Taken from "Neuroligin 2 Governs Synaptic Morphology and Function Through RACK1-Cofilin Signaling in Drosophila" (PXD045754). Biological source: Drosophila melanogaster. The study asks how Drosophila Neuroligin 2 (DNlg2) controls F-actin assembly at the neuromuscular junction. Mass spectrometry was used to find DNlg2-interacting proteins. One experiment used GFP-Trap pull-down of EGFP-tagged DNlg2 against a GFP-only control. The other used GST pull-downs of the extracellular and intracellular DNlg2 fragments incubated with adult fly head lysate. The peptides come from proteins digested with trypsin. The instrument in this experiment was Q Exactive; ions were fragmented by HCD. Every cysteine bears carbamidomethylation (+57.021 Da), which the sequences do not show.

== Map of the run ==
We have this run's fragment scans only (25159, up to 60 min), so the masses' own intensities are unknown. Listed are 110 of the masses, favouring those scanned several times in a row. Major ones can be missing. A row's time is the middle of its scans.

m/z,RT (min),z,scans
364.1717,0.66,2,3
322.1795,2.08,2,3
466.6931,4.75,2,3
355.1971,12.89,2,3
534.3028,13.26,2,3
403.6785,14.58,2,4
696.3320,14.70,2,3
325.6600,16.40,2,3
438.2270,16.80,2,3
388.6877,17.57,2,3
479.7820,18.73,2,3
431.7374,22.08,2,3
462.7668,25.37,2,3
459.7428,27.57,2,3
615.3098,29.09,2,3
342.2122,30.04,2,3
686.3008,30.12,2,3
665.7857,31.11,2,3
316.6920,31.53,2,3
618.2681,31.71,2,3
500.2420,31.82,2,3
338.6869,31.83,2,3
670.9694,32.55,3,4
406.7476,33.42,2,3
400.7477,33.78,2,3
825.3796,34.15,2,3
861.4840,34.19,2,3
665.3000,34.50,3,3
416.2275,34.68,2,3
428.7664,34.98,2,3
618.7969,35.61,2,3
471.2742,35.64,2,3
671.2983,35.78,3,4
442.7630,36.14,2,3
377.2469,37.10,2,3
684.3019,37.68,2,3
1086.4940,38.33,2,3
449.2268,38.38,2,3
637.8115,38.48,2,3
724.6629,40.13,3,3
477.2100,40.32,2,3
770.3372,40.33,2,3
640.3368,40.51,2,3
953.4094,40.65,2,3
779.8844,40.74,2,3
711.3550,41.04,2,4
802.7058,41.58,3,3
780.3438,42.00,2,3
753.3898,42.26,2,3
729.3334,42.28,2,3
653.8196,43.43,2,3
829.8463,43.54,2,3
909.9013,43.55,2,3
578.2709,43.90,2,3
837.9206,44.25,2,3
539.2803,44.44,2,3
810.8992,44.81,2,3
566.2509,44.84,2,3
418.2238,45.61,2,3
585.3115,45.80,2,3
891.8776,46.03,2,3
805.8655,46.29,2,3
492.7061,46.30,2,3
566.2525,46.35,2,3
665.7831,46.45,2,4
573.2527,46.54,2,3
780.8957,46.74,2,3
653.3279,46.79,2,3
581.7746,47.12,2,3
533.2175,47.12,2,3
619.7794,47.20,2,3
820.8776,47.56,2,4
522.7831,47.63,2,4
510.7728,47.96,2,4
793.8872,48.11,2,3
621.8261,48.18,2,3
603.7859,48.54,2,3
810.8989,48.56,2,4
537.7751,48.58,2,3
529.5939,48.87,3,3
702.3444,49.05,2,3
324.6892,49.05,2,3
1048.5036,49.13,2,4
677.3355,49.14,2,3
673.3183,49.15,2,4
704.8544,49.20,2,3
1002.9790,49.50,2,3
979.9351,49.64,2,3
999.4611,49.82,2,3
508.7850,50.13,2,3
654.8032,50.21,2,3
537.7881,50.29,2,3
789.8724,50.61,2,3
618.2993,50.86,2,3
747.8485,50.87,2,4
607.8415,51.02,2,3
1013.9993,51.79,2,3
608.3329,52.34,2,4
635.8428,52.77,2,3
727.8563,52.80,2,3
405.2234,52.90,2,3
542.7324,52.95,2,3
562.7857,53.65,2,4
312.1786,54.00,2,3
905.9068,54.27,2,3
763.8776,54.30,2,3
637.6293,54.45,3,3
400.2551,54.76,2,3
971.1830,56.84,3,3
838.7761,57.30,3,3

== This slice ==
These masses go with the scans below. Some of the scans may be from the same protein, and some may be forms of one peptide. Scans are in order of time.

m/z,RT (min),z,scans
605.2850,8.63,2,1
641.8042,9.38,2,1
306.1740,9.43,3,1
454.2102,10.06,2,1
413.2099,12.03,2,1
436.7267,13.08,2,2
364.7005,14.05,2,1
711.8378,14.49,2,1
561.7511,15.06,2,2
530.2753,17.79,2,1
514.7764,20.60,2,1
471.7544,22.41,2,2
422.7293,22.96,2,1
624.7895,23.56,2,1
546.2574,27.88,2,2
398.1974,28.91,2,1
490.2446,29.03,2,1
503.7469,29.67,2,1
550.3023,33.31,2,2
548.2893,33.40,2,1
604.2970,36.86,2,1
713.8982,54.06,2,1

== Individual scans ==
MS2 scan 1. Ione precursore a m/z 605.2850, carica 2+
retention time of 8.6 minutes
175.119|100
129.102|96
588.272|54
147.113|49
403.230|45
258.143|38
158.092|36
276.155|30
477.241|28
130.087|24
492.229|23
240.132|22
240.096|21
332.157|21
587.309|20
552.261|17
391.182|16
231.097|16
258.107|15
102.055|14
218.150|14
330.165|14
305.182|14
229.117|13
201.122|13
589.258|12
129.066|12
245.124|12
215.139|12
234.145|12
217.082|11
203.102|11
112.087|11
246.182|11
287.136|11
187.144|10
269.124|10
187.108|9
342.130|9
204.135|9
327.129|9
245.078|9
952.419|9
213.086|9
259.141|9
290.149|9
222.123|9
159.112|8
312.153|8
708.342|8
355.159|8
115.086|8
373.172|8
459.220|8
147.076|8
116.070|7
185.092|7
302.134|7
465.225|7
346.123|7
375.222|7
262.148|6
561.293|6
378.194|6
What it could be:
* EKDEGVSSSGSK: 99%
Source protein: Signal peptide peptidase (spp, A7KX19)
Assignments: 147.113 is y(1) | 234.145 is y(2) | 378.194 is y(4) | 465.225 is y(5) | 552.261 is y(6) | 708.342 is y(8) | 952.419 is y(10) | 258.143 is b(2) | 373.172 is b(3) | 129.102 is y(1)-H2O | 130.087 is y(1)-NH3 | 240.132 is b(2)-H2O | 355.159 is b(3)-H2O | 102.055 is a(1)

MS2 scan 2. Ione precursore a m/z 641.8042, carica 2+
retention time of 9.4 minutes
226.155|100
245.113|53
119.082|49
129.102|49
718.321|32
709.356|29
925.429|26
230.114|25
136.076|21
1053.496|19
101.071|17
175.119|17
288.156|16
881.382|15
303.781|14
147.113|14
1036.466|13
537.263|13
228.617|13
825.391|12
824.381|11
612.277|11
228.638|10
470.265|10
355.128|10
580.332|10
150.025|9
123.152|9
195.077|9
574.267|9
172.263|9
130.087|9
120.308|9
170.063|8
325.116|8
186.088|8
What it could be:
* TQQTDENYRK: 99%
Source protein: leucine--tRNA ligase (LeuRS, Q8MRF8)
Assignments: 147.113 is y(1) | 580.332 is y(4) | 709.356 is y(5) | 824.381 is y(6) | 925.429 is y(7) | 1053.496 is y(8) | 230.114 is b(2) | 129.102 is y(1)-H2O | 130.087 is y(1)-NH3 | 1036.466 is y(8)-NH3 | 101.071 is Imm-Q | 136.076 is Imm-Y | 825.391 is y(6) 13C

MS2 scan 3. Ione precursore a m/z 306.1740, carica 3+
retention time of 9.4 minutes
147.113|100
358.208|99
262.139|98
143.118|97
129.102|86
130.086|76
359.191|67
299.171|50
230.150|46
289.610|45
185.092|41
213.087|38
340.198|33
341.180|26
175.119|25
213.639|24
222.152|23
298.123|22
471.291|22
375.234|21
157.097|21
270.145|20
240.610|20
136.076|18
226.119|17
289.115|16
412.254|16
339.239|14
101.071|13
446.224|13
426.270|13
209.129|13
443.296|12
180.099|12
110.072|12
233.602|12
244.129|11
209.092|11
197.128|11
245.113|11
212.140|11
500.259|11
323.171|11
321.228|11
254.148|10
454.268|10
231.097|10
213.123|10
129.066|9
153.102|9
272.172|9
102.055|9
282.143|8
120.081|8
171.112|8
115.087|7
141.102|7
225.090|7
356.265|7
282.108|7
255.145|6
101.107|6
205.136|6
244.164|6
What it could be: no confident match

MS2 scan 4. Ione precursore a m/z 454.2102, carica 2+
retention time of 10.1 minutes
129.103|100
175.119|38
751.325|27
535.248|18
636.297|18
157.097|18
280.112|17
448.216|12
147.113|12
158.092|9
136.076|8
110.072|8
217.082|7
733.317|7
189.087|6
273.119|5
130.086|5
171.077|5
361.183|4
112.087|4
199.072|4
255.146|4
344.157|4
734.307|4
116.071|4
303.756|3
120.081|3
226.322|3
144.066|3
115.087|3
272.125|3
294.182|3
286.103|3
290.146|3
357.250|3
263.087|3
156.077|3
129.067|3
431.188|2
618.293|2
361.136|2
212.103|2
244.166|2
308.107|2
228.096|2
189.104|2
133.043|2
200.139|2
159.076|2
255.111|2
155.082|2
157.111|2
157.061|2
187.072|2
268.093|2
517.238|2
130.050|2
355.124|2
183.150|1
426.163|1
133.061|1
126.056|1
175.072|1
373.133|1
What it could be:
* GVDTSSADR: 99%
Source protein: Kinesin-like protein Klp10A (Klp10A, Q960Z0)
Assignments: 175.119 is y(1) | 290.146 is y(2) | 361.183 is y(3) | 448.216 is y(4) | 535.248 is y(5) | 636.297 is y(6) | 751.325 is y(7) | 157.097 is b(2) | 272.125 is b(3) | 157.111 is y(1)-H2O | 158.092 is y(1)-NH3 | 273.119 is y(2)-NH3 | 344.157 is y(3)-NH3 | 431.188 is y(4)-NH3 | 517.238 is y(5)-H2O | 733.317 is y(7)-H2O | 129.103 is a(2) | 157.061 is int SS-H2O | 159.076 is int SA | 171.077 is int TS-H2O | 175.072 is int SS | 187.072 is int AD | 189.087 is int TS | 199.072 is int DT-H2O | 217.082 is int DT | 361.136 is int SSAD | 112.087 is Imm-R-NH3

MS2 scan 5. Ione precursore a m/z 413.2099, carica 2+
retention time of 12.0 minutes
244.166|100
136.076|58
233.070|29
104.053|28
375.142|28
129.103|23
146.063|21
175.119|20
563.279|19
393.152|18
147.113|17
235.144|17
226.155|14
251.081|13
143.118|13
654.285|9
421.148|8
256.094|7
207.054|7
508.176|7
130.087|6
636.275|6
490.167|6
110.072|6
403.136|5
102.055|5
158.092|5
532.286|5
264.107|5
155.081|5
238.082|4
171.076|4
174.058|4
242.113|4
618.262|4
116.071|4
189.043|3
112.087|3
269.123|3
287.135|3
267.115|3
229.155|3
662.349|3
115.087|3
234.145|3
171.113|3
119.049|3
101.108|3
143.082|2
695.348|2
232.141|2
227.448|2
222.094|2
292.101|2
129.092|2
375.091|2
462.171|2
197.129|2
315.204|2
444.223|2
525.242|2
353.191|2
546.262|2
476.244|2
What it could be:
* YVSTAER: 98%
Source protein: Cathepsin F (CtsF, Q9VN93)
Assignments: 175.119 is y(1) | 476.244 is y(4) | 563.279 is y(5) | 662.349 is y(6) | 158.092 is y(1)-NH3 | 287.135 is y(2)-NH3 | 546.262 is y(5)-NH3 | 235.144 is a(2) | 102.055 is Imm-E | 112.087 is Imm-R-NH3 | 136.076 is Imm-Y

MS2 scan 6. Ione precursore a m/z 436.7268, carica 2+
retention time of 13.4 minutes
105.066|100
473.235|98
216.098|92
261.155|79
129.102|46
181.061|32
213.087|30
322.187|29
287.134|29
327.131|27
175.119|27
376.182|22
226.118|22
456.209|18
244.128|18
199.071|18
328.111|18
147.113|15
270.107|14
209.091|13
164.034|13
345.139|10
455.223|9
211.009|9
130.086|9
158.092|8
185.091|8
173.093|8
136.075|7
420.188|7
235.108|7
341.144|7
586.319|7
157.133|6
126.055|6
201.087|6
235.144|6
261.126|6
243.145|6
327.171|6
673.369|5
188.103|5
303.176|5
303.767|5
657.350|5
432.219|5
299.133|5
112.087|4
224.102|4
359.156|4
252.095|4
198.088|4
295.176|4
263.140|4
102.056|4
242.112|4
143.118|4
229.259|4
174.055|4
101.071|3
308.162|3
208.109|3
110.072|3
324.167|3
What it could be:
* SQALPDNK: 99%
Source protein: leucine--tRNA ligase (LeuRS, Q8MRF8)
Assignments: 147.113 is y(1) | 261.155 is y(2) | 376.182 is y(3) | 473.235 is y(4) | 586.319 is y(5) | 657.350 is y(6) | 216.098 is b(2) | 287.134 is b(3) | 129.102 is y(1)-H2O | 130.086 is y(1)-NH3 | 243.145 is y(2)-H2O | 244.128 is y(2)-NH3 | 359.156 is y(3)-NH3 | 455.223 is y(4)-H2O | 456.209 is y(4)-NH3 | 198.088 is b(2)-H2O | 199.071 is b(2)-NH3 | 270.107 is b(3)-NH3 | 188.103 is a(2) | 185.091 is int PD-CO | 213.087 is int PD | 327.131 is int PDN | 101.071 is Imm-Q

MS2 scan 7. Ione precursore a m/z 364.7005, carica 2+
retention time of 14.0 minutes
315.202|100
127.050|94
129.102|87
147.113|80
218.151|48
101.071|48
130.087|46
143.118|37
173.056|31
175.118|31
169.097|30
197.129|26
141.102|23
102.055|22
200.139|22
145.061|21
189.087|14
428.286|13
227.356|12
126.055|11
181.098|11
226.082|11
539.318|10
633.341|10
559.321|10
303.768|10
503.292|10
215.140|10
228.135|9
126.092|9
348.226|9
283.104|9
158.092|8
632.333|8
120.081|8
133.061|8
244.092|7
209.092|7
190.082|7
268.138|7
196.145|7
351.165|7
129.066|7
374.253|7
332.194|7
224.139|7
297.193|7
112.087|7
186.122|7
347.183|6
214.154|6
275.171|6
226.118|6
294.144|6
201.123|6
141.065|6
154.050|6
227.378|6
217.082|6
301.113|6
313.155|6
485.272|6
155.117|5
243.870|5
What it could be:
* GDQLPAK: 95%
Source protein: Phenylalanine--tRNA ligase alpha subunit (alpha-PheRS, Q9W3J5)
Assignments: 147.113 is y(1) | 218.151 is y(2) | 315.202 is y(3) | 428.286 is y(4) | 173.056 is b(2) | 301.113 is b(3) | 129.102 is y(1)-H2O | 130.087 is y(1)-NH3 | 200.139 is y(2)-H2O | 201.123 is y(2)-NH3 | 297.193 is y(3)-H2O | 539.318 is y(5)-NH3 | 283.104 is b(3)-H2O | 145.061 is a(2) | 101.071 is Imm-Q

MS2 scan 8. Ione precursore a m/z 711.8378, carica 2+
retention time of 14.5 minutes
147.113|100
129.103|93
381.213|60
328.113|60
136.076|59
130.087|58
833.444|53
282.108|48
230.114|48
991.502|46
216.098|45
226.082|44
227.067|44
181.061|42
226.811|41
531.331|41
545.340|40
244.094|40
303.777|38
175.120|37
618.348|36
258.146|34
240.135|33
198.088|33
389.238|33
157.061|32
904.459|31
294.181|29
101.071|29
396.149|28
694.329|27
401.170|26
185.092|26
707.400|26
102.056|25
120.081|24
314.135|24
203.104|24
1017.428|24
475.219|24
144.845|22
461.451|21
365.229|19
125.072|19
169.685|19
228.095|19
What it could be:
* QDTSSASQTQLEK: 99%
Source protein: Pseudouridylate synthase 7 homolog (Pus7, Q9VSK9)
Assignments: 147.113 is y(1) | 389.238 is y(3) | 618.348 is y(5) | 833.444 is y(7) | 904.459 is y(8) | 991.502 is y(9) | 244.094 is b(2) | 129.103 is y(1)-H2O | 130.087 is y(1)-NH3 | 258.146 is y(2)-H2O | 226.082 is b(2)-H2O | 227.067 is b(2)-NH3 | 328.113 is b(3)-NH3 | 1017.428 is b(10)-NH3 | 101.071 is a(1) | 216.098 is a(2) | 102.056 is Imm-E

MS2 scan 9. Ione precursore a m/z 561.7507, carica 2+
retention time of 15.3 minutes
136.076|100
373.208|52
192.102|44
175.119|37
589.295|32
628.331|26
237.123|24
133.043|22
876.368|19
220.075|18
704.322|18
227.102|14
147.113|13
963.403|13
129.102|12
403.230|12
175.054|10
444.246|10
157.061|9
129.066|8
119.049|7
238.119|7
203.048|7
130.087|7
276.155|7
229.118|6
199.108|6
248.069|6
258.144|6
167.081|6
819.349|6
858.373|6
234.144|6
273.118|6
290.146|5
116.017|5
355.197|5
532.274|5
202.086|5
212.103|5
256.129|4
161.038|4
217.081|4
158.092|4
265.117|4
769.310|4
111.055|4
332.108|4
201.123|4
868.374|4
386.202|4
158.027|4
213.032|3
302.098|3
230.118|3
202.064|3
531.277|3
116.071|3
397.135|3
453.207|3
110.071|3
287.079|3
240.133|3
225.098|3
What it could be:
* YTDDPSAPEK: 99%
Source protein: leucine--tRNA ligase (LeuRS, Q8MRF8)
Assignments: 147.113 is y(1) | 276.155 is y(2) | 373.208 is y(3) | 444.246 is y(4) | 531.277 is y(5) | 628.331 is y(6) | 265.117 is b(2) | 129.102 is y(1)-H2O | 130.087 is y(1)-NH3 | 258.144 is y(2)-H2O | 355.197 is y(3)-H2O | 237.123 is a(2) | 238.119 is int PSA-H2O | 256.129 is int PSA | 332.108 is int TDD | 136.076 is Imm-Y
Likely co-fragmented peptide: CSGDDGELDR (2+, m/z 562.22): 175.119 is y(1) | 248.069 is b(2) | 290.146 is y(2) | 403.230 is y(3) | 532.274 is y(4) | 589.295 is y(5) | 704.322 is y(6) | 819.349 is y(7) | 876.368 is y(8) | 963.403 is y(9)

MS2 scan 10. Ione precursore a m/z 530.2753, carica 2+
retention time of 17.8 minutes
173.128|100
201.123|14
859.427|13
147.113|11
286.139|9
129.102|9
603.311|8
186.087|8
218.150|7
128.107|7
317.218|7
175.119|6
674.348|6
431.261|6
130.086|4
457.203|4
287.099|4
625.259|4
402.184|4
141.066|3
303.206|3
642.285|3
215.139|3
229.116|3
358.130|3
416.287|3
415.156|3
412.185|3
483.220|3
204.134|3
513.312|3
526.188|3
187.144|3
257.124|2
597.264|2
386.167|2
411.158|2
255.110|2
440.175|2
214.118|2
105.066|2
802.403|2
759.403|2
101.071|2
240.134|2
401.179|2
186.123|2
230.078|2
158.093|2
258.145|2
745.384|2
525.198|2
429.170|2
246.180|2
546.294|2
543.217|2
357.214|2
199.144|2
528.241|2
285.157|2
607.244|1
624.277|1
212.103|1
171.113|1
What it could be:
* SIGGAAGDNVAK: 99%
Source protein: GM14617p (Mccc1, Q9V9T5)
Assignments: 147.113 is y(1) | 218.150 is y(2) | 317.218 is y(3) | 431.261 is y(4) | 546.294 is y(5) | 603.311 is y(6) | 674.348 is y(7) | 745.384 is y(8) | 802.403 is y(9) | 859.427 is y(10) | 201.123 is b(2) | 258.145 is b(3) | 129.102 is y(1)-H2O | 130.086 is y(1)-NH3 | 240.134 is b(3)-H2O | 173.128 is a(2) | 171.113 is int IG | 186.087 is int GGA | 186.123 is int NV-CO | 214.118 is int NV | 230.078 is int DN | 257.124 is int GGAA | 285.157 is int NVA | 287.099 is int GDN | 386.167 is int GDNV

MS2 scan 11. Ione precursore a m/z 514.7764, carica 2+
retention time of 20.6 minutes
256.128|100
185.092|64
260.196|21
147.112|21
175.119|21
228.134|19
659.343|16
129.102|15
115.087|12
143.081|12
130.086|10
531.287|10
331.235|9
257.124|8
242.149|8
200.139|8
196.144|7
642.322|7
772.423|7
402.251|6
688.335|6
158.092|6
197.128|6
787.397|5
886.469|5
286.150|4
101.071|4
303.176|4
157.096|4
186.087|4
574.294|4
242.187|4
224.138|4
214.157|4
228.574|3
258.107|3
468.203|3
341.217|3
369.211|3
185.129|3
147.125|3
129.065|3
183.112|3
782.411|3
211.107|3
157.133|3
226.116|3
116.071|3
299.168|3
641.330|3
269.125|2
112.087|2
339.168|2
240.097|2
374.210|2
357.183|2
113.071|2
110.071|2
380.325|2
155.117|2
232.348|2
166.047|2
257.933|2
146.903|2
What it could be:
* AANLQEVQR: 99%
Source protein: MIP01420p (yellow-g-RA, D0IQ95)
Assignments: 175.119 is y(1) | 303.176 is y(2) | 402.251 is y(3) | 531.287 is y(4) | 659.343 is y(5) | 772.423 is y(6) | 886.469 is y(7) | 143.081 is b(2) | 257.124 is b(3) | 158.092 is y(1)-NH3 | 286.150 is y(2)-NH3 | 641.330 is y(5)-H2O | 642.322 is y(5)-NH3 | 240.097 is b(3)-NH3 | 115.087 is a(2) | 299.168 is int ANL | 101.071 is Imm-Q | 112.087 is Imm-R-NH3

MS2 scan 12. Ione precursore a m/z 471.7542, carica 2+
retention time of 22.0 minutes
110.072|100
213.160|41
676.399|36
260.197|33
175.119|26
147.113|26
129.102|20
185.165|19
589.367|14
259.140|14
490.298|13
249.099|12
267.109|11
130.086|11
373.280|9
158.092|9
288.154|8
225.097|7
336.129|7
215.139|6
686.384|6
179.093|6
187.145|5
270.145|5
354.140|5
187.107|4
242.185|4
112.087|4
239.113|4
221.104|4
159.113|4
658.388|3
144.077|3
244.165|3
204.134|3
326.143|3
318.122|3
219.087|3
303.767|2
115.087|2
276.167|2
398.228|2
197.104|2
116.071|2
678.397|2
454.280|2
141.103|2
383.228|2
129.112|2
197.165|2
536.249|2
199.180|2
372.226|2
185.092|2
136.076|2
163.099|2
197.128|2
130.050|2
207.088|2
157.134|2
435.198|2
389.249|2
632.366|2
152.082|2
What it could be:
* (ac)-SHSVTITR: 99%
Source protein: LD04844p (Dmel\CG1572, Q9VYX8)
Assignments: 175.119 is y(1) | 276.167 is y(2) | 389.249 is y(3) | 490.298 is y(4) | 589.367 is y(5) | 676.399 is y(6) | 130.050 is b(1) | 267.109 is b(2) | 354.140 is b(3) | 158.092 is y(1)-NH3 | 259.140 is y(2)-NH3 | 372.226 is y(3)-NH3 | 658.388 is y(6)-H2O | 398.228 is y(7)-H2O²⁺ | 249.099 is b(2)-H2O | 336.129 is b(3)-H2O | 435.198 is b(4)-H2O | 536.249 is b(5)-H2O | 239.113 is a(2) | 326.143 is a(3) | 159.113 is int SV-CO | 187.107 is int SV | 187.145 is int TI-CO | 197.104 is int HS-CO | 197.128 is int TI-H2O | 207.088 is int HS-H2O | 215.139 is int TI | 225.097 is int HS | 270.145 is int SVT-H2O | 288.154 is int SVT | 110.072 is Imm-H | 112.087 is Imm-R-NH3 | 129.112 is Imm-R

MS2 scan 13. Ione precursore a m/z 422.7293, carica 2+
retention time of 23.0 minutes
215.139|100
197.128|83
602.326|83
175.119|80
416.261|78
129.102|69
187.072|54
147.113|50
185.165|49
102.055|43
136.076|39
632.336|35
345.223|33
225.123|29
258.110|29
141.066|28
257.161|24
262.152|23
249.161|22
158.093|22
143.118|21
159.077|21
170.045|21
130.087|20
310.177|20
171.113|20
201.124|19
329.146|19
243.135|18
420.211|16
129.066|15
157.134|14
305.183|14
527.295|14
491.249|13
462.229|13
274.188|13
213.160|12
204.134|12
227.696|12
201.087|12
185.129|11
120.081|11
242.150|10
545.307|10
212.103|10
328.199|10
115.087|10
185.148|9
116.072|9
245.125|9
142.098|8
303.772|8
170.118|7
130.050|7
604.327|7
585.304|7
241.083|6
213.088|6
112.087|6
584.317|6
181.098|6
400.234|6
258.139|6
What it could be:
* ELGEAAVR: 99%
Source protein: GM14617p (Mccc1, Q9V9T5)
Assignments: 175.119 is y(1) | 274.188 is y(2) | 345.223 is y(3) | 416.261 is y(4) | 545.307 is y(5) | 602.326 is y(6) | 243.135 is b(2) | 158.093 is y(1)-NH3 | 257.161 is y(2)-NH3 | 328.199 is y(3)-NH3 | 527.295 is y(5)-H2O | 584.317 is y(6)-H2O | 585.304 is y(6)-NH3 | 225.123 is b(2)-H2O | 102.055 is a(1) | 215.139 is a(2) | 242.150 is int AAV | 258.110 is int GEA | 329.146 is int GEAA | 112.087 is Imm-R-NH3

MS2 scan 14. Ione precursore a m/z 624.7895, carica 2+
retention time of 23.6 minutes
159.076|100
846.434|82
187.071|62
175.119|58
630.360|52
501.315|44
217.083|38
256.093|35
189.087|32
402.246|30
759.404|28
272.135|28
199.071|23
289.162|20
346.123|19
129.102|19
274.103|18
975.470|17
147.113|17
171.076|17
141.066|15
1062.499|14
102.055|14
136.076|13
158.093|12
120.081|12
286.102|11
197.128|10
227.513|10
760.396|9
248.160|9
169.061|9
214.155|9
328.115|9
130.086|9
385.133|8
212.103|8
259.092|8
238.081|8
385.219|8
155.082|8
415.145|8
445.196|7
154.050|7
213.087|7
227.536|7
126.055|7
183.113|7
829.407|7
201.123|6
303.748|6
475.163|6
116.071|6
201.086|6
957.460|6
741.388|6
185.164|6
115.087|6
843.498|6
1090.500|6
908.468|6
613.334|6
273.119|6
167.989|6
What it could be:
* DASESEEVINR: 99%
Source protein: E3 ubiquitin-protein ligase hyd (hyd, P51592)
Assignments: 175.119 is y(1) | 289.162 is y(2) | 402.246 is y(3) | 501.315 is y(4) | 630.360 is y(5) | 759.404 is y(6) | 846.434 is y(7) | 975.470 is y(8) | 1062.499 is y(9) | 187.071 is b(2) | 274.103 is b(3) | 158.093 is y(1)-NH3 | 272.135 is y(2)-NH3 | 385.219 is y(3)-NH3 | 613.334 is y(5)-NH3 | 741.388 is y(6)-H2O | 829.407 is y(7)-NH3 | 957.460 is y(8)-H2O | 169.061 is b(2)-H2O | 256.093 is b(3)-H2O | 385.133 is b(4)-H2O | 159.076 is a(2) | 189.087 is int SE-CO | 199.071 is int SE-H2O | 217.083 is int SE | 259.092 is int EE | 328.115 is int ESE-H2O | 346.123 is int ESE | 445.196 is int SEEV | 102.055 is Imm-E

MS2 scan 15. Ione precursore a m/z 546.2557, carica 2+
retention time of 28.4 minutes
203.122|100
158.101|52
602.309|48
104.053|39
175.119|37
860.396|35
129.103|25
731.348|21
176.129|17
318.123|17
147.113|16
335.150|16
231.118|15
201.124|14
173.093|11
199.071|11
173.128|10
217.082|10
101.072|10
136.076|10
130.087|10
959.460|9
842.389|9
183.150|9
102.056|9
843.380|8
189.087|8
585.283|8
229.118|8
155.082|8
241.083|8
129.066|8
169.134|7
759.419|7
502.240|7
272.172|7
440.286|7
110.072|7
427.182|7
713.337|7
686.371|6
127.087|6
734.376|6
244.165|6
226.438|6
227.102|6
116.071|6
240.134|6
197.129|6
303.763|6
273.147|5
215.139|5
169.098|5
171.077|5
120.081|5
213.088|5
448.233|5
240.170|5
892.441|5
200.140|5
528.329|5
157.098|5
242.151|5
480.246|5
What it could be:
* MVEEGPICR with an M+1 precursor: 99%
Source protein: Phenylalanine--tRNA ligase alpha subunit (alpha-PheRS, Q9W3J5)
Assignments: 175.119 is y(1) | 335.150 is y(2) | 448.233 is y(3) | 273.147 is y(4)²⁺ | 602.309 is y(5) | 731.348 is y(6) | 860.396 is y(7) | 959.460 is y(8) | 231.118 is b(2) | 318.123 is y(2)-NH3 | 585.283 is y(5)-NH3 | 713.337 is y(6)-H2O | 842.389 is y(7)-H2O | 203.122 is a(2) | 127.087 is int GP-CO | 155.082 is int GP | 201.124 is int VE-CO | 229.118 is int VE | 102.056 is Imm-E | 104.053 is Imm-M

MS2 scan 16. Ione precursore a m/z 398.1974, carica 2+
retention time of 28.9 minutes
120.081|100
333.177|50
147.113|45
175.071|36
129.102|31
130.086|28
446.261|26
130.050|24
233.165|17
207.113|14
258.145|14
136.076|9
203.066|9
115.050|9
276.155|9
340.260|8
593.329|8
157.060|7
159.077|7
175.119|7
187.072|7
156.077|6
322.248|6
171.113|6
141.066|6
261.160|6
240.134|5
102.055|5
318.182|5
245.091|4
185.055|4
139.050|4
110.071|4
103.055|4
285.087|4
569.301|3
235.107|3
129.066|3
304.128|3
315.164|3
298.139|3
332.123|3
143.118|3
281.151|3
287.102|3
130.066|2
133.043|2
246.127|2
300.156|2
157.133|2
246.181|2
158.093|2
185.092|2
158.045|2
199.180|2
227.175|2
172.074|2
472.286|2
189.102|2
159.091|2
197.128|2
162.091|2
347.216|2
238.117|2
What it could be:
* DSFIGEK: 99%
Source protein: Kinesin-like protein Klp10A (Klp10A, Q960Z0)
Assignments: 147.113 is y(1) | 276.155 is y(2) | 333.177 is y(3) | 446.261 is y(4) | 593.329 is y(5) | 203.066 is b(2) | 129.102 is y(1)-H2O | 130.086 is y(1)-NH3 | 258.145 is y(2)-H2O | 315.164 is y(3)-H2O | 185.055 is b(2)-H2O | 332.123 is b(3)-H2O | 175.071 is a(2) | 143.118 is int IG-CO | 159.077 is int GE-CO | 171.113 is int IG | 187.072 is int GE | 207.113 is int SF-CO | 233.165 is int FI-CO | 235.107 is int SF | 261.160 is int FI | 300.156 is int IGE | 318.182 is int FIG | 102.055 is Imm-E | 120.081 is Imm-F

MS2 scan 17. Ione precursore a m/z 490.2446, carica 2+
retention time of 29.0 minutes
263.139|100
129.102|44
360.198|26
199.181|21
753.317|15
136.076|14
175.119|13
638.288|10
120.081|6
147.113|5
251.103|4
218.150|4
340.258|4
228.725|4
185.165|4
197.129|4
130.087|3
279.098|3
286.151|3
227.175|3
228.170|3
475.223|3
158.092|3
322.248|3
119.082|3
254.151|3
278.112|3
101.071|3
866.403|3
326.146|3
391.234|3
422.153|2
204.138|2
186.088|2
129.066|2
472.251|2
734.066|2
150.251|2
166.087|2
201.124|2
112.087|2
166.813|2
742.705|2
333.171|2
What it could be:
* LIDYDGQR: 99%
Source protein: Amphiphysin (Amph, Q7KLE5)
Assignments: 175.119 is y(1) | 360.198 is y(3) | 475.223 is y(4) | 638.288 is y(5) | 753.317 is y(6) | 866.403 is y(7) | 227.175 is b(2) | 158.092 is y(1)-NH3 | 286.151 is y(2)-NH3 | 199.181 is a(2) | 101.071 is Imm-Q | 112.087 is Imm-R-NH3 | 136.076 is Imm-Y

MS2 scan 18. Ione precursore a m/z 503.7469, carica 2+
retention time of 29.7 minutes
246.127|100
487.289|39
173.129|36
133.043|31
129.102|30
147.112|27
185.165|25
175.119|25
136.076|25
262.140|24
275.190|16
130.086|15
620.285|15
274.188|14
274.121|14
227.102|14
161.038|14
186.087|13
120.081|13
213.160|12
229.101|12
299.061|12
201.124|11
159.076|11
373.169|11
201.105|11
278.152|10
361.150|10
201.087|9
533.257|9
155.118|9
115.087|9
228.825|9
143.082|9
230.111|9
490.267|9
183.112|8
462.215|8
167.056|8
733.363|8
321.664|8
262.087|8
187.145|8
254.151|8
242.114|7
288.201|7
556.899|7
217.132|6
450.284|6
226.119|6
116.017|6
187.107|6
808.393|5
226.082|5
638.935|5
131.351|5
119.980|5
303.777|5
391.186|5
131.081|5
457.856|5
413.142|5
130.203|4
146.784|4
What it could be:
* CIISAAEDK: 99%
Source protein: Serine-threonine kinase receptor-associated protein (wmd, Q9W1N4)
Assignments: 147.112 is y(1) | 262.140 is y(2) | 391.186 is y(3) | 462.215 is y(4) | 533.257 is y(5) | 620.285 is y(6) | 733.363 is y(7) | 274.121 is b(2) | 129.102 is y(1)-H2O | 130.086 is y(1)-NH3 | 373.169 is y(3)-H2O | 133.043 is a(1) | 246.127 is a(2) | 230.111 is int SAA

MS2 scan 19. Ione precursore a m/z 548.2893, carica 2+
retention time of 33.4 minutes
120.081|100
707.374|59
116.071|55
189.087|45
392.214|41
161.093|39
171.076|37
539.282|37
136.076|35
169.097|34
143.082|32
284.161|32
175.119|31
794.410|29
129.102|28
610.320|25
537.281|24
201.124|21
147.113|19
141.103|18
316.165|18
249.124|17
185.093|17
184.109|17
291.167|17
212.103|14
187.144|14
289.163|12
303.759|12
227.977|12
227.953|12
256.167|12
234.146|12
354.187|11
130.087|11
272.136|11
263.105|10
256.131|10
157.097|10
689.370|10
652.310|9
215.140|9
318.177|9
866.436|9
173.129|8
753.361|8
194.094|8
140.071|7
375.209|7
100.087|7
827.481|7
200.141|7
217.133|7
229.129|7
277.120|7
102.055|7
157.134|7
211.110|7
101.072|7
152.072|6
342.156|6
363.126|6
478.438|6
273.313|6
What it could be:
* STLSPAFTGSK: 99%
Source protein: Probable cytochrome P450 9f2 (Cyp9f2, Q9VG82)
Assignments: 147.113 is y(1) | 234.146 is y(2) | 291.167 is y(3) | 392.214 is y(4) | 539.282 is y(5) | 610.320 is y(6) | 707.374 is y(7) | 354.187 is y(7)²⁺ | 794.410 is y(8) | 189.087 is b(2) | 129.102 is y(1)-H2O | 130.087 is y(1)-NH3 | 171.076 is b(2)-H2O | 284.161 is b(3)-H2O | 161.093 is a(2) | 141.103 is int PA-CO | 157.097 is int SP-CO | 169.097 is int PA | 173.129 is int LS-CO | 185.093 is int SP | 187.144 is int TL-CO | 201.124 is int LS | 215.140 is int TL | 249.124 is int FT | 256.131 is int SPA | 316.165 is int PAF | 120.081 is Imm-F

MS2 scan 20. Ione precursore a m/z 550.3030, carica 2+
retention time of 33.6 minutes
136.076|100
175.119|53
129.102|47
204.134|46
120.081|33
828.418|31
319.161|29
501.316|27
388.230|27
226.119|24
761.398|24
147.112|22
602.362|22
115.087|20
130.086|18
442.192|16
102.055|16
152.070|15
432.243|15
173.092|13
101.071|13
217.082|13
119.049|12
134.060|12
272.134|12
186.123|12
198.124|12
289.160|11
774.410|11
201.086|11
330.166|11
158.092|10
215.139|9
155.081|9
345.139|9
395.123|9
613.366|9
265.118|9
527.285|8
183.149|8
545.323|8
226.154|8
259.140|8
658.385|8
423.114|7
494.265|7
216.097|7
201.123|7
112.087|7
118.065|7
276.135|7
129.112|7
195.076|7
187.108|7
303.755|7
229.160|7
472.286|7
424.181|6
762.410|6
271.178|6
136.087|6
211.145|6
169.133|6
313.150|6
What it could be:
* LPQSEIIDGK: 99%
Source protein: GH16847p (Tbc1d8-9, Q9VP46)
Assignments: 147.112 is y(1) | 204.134 is y(2) | 319.161 is y(3) | 432.243 is y(4) | 545.323 is y(5) | 761.398 is y(7) | 211.145 is b(2) | 129.102 is y(1)-H2O | 130.086 is y(1)-NH3 | 186.123 is y(2)-H2O | 187.108 is y(2)-NH3 | 183.149 is a(2) | 101.071 is Imm-Q | 102.055 is Imm-E

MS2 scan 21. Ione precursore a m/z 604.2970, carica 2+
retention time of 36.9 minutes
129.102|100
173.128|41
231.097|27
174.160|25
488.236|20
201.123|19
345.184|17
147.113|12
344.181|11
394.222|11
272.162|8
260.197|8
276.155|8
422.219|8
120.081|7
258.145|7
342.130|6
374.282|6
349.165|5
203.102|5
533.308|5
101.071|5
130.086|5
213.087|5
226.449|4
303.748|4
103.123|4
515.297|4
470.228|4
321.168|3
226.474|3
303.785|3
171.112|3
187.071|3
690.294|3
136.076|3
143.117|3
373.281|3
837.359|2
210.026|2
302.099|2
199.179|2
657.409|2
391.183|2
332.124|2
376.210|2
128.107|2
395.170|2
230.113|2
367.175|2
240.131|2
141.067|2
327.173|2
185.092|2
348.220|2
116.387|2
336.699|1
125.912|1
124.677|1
What it could be:
* TVAVFSDPDEK: 99%
Source protein: GM14617p (Mccc1, Q9V9T5)
Assignments: 147.113 is y(1) | 276.155 is y(2) | 391.183 is y(3) | 488.236 is y(4) | 690.294 is y(6) | 837.359 is y(7) | 201.123 is b(2) | 272.162 is b(3) | 129.102 is y(1)-H2O | 130.086 is y(1)-NH3 | 258.145 is y(2)-H2O | 470.228 is y(4)-H2O | 173.128 is a(2) | 342.130 is int PDE | 120.081 is Imm-F

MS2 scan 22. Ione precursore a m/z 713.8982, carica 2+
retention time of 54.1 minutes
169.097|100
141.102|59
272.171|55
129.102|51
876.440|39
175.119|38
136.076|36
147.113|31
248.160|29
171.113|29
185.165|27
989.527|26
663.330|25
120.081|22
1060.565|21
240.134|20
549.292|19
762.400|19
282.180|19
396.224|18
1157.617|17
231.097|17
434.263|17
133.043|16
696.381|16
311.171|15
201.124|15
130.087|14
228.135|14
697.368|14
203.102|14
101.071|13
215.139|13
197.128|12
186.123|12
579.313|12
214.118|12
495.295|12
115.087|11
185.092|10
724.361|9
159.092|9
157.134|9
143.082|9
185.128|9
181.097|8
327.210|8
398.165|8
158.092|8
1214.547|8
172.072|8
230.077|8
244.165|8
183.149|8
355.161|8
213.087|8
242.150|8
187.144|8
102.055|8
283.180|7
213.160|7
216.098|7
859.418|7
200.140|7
What it could be:
* LGVPAINVNDSVTK: 99%
Source protein: Adenosylhomocysteinase (Ahcy, Q27580)
Assignments: 147.113 is y(1) | 248.160 is y(2) | 434.263 is y(4) | 549.292 is y(5) | 663.330 is y(6) | 762.400 is y(7) | 876.440 is y(8) | 989.527 is y(9) | 1060.565 is y(10) | 1157.617 is y(11) | 579.313 is y(11)²⁺ | 171.113 is b(2) | 129.102 is y(1)-H2O | 130.087 is y(1)-NH3 | 859.418 is y(8)-NH3 | 282.180 is int PAI | 396.224 is int PAIN | 495.295 is int PAINV

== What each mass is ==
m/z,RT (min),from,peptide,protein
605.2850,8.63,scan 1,EKDEGVSSSGSK,spp
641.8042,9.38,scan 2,TQQTDENYRK,LeuRS
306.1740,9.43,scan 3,not assigned,-
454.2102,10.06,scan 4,GVDTSSADR,Klp10A
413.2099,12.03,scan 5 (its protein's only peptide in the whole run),YVSTAER,CtsF (rests on one peptide)
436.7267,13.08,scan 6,SQALPDNK,LeuRS
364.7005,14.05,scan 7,GDQLPAK,alpha-PheRS
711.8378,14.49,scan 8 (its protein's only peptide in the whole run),QDTSSASQTQLEK,Pus7 (rests on one peptide)
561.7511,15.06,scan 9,YTDDPSAPEK,LeuRS
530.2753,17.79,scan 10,SIGGAAGDNVAK,Mccc1
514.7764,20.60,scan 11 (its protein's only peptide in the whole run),AANLQEVQR,yellow-g-RA (rests on one peptide)
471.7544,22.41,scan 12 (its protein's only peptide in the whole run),(ac)-SHSVTITR,LD04844p (Q9VYX8) (rests on one peptide)
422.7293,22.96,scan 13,ELGEAAVR,Mccc1
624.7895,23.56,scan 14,DASESEEVINR,hyd
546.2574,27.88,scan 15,MVEEGPICR with an M+1 precursor,alpha-PheRS
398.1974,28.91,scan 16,DSFIGEK,Klp10A
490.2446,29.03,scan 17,LIDYDGQR,Amph
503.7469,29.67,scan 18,CIISAAEDK,wmd
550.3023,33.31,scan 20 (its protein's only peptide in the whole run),LPQSEIIDGK,Tbc1d8-9 (rests on one peptide)
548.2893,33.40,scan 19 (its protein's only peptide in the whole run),STLSPAFTGSK,Cyp9f2 (rests on one peptide)
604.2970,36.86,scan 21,TVAVFSDPDEK,Mccc1
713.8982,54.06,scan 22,LGVPAINVNDSVTK,Ahcy

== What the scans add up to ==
- Scans 2, 6 and 9: 3 peptides of leucine--tRNA ligase (LeuRS, Q8MRF8). These scans cover residues 806-815, 967-974 and 1045-1054 of its 1182 residues.
- Scans 4 and 16: 2 peptides of Kinesin-like protein Klp10A (Klp10A, Q960Z0). These scans cover residues 521-529 and 572-578 of its 805 residues.
- Scans 7 and 15: 2 peptides of Phenylalanine--tRNA ligase alpha subunit (alpha-PheRS, Q9W3J5). These scans cover residues 147-153 and 486-494 of its 498 residues.
- Scans 10, 13 and 21: 3 peptides of GM14617p (Mccc1, Q9V9T5). These scans cover residues 53-63, 279-286 and 673-684 of its 698 residues.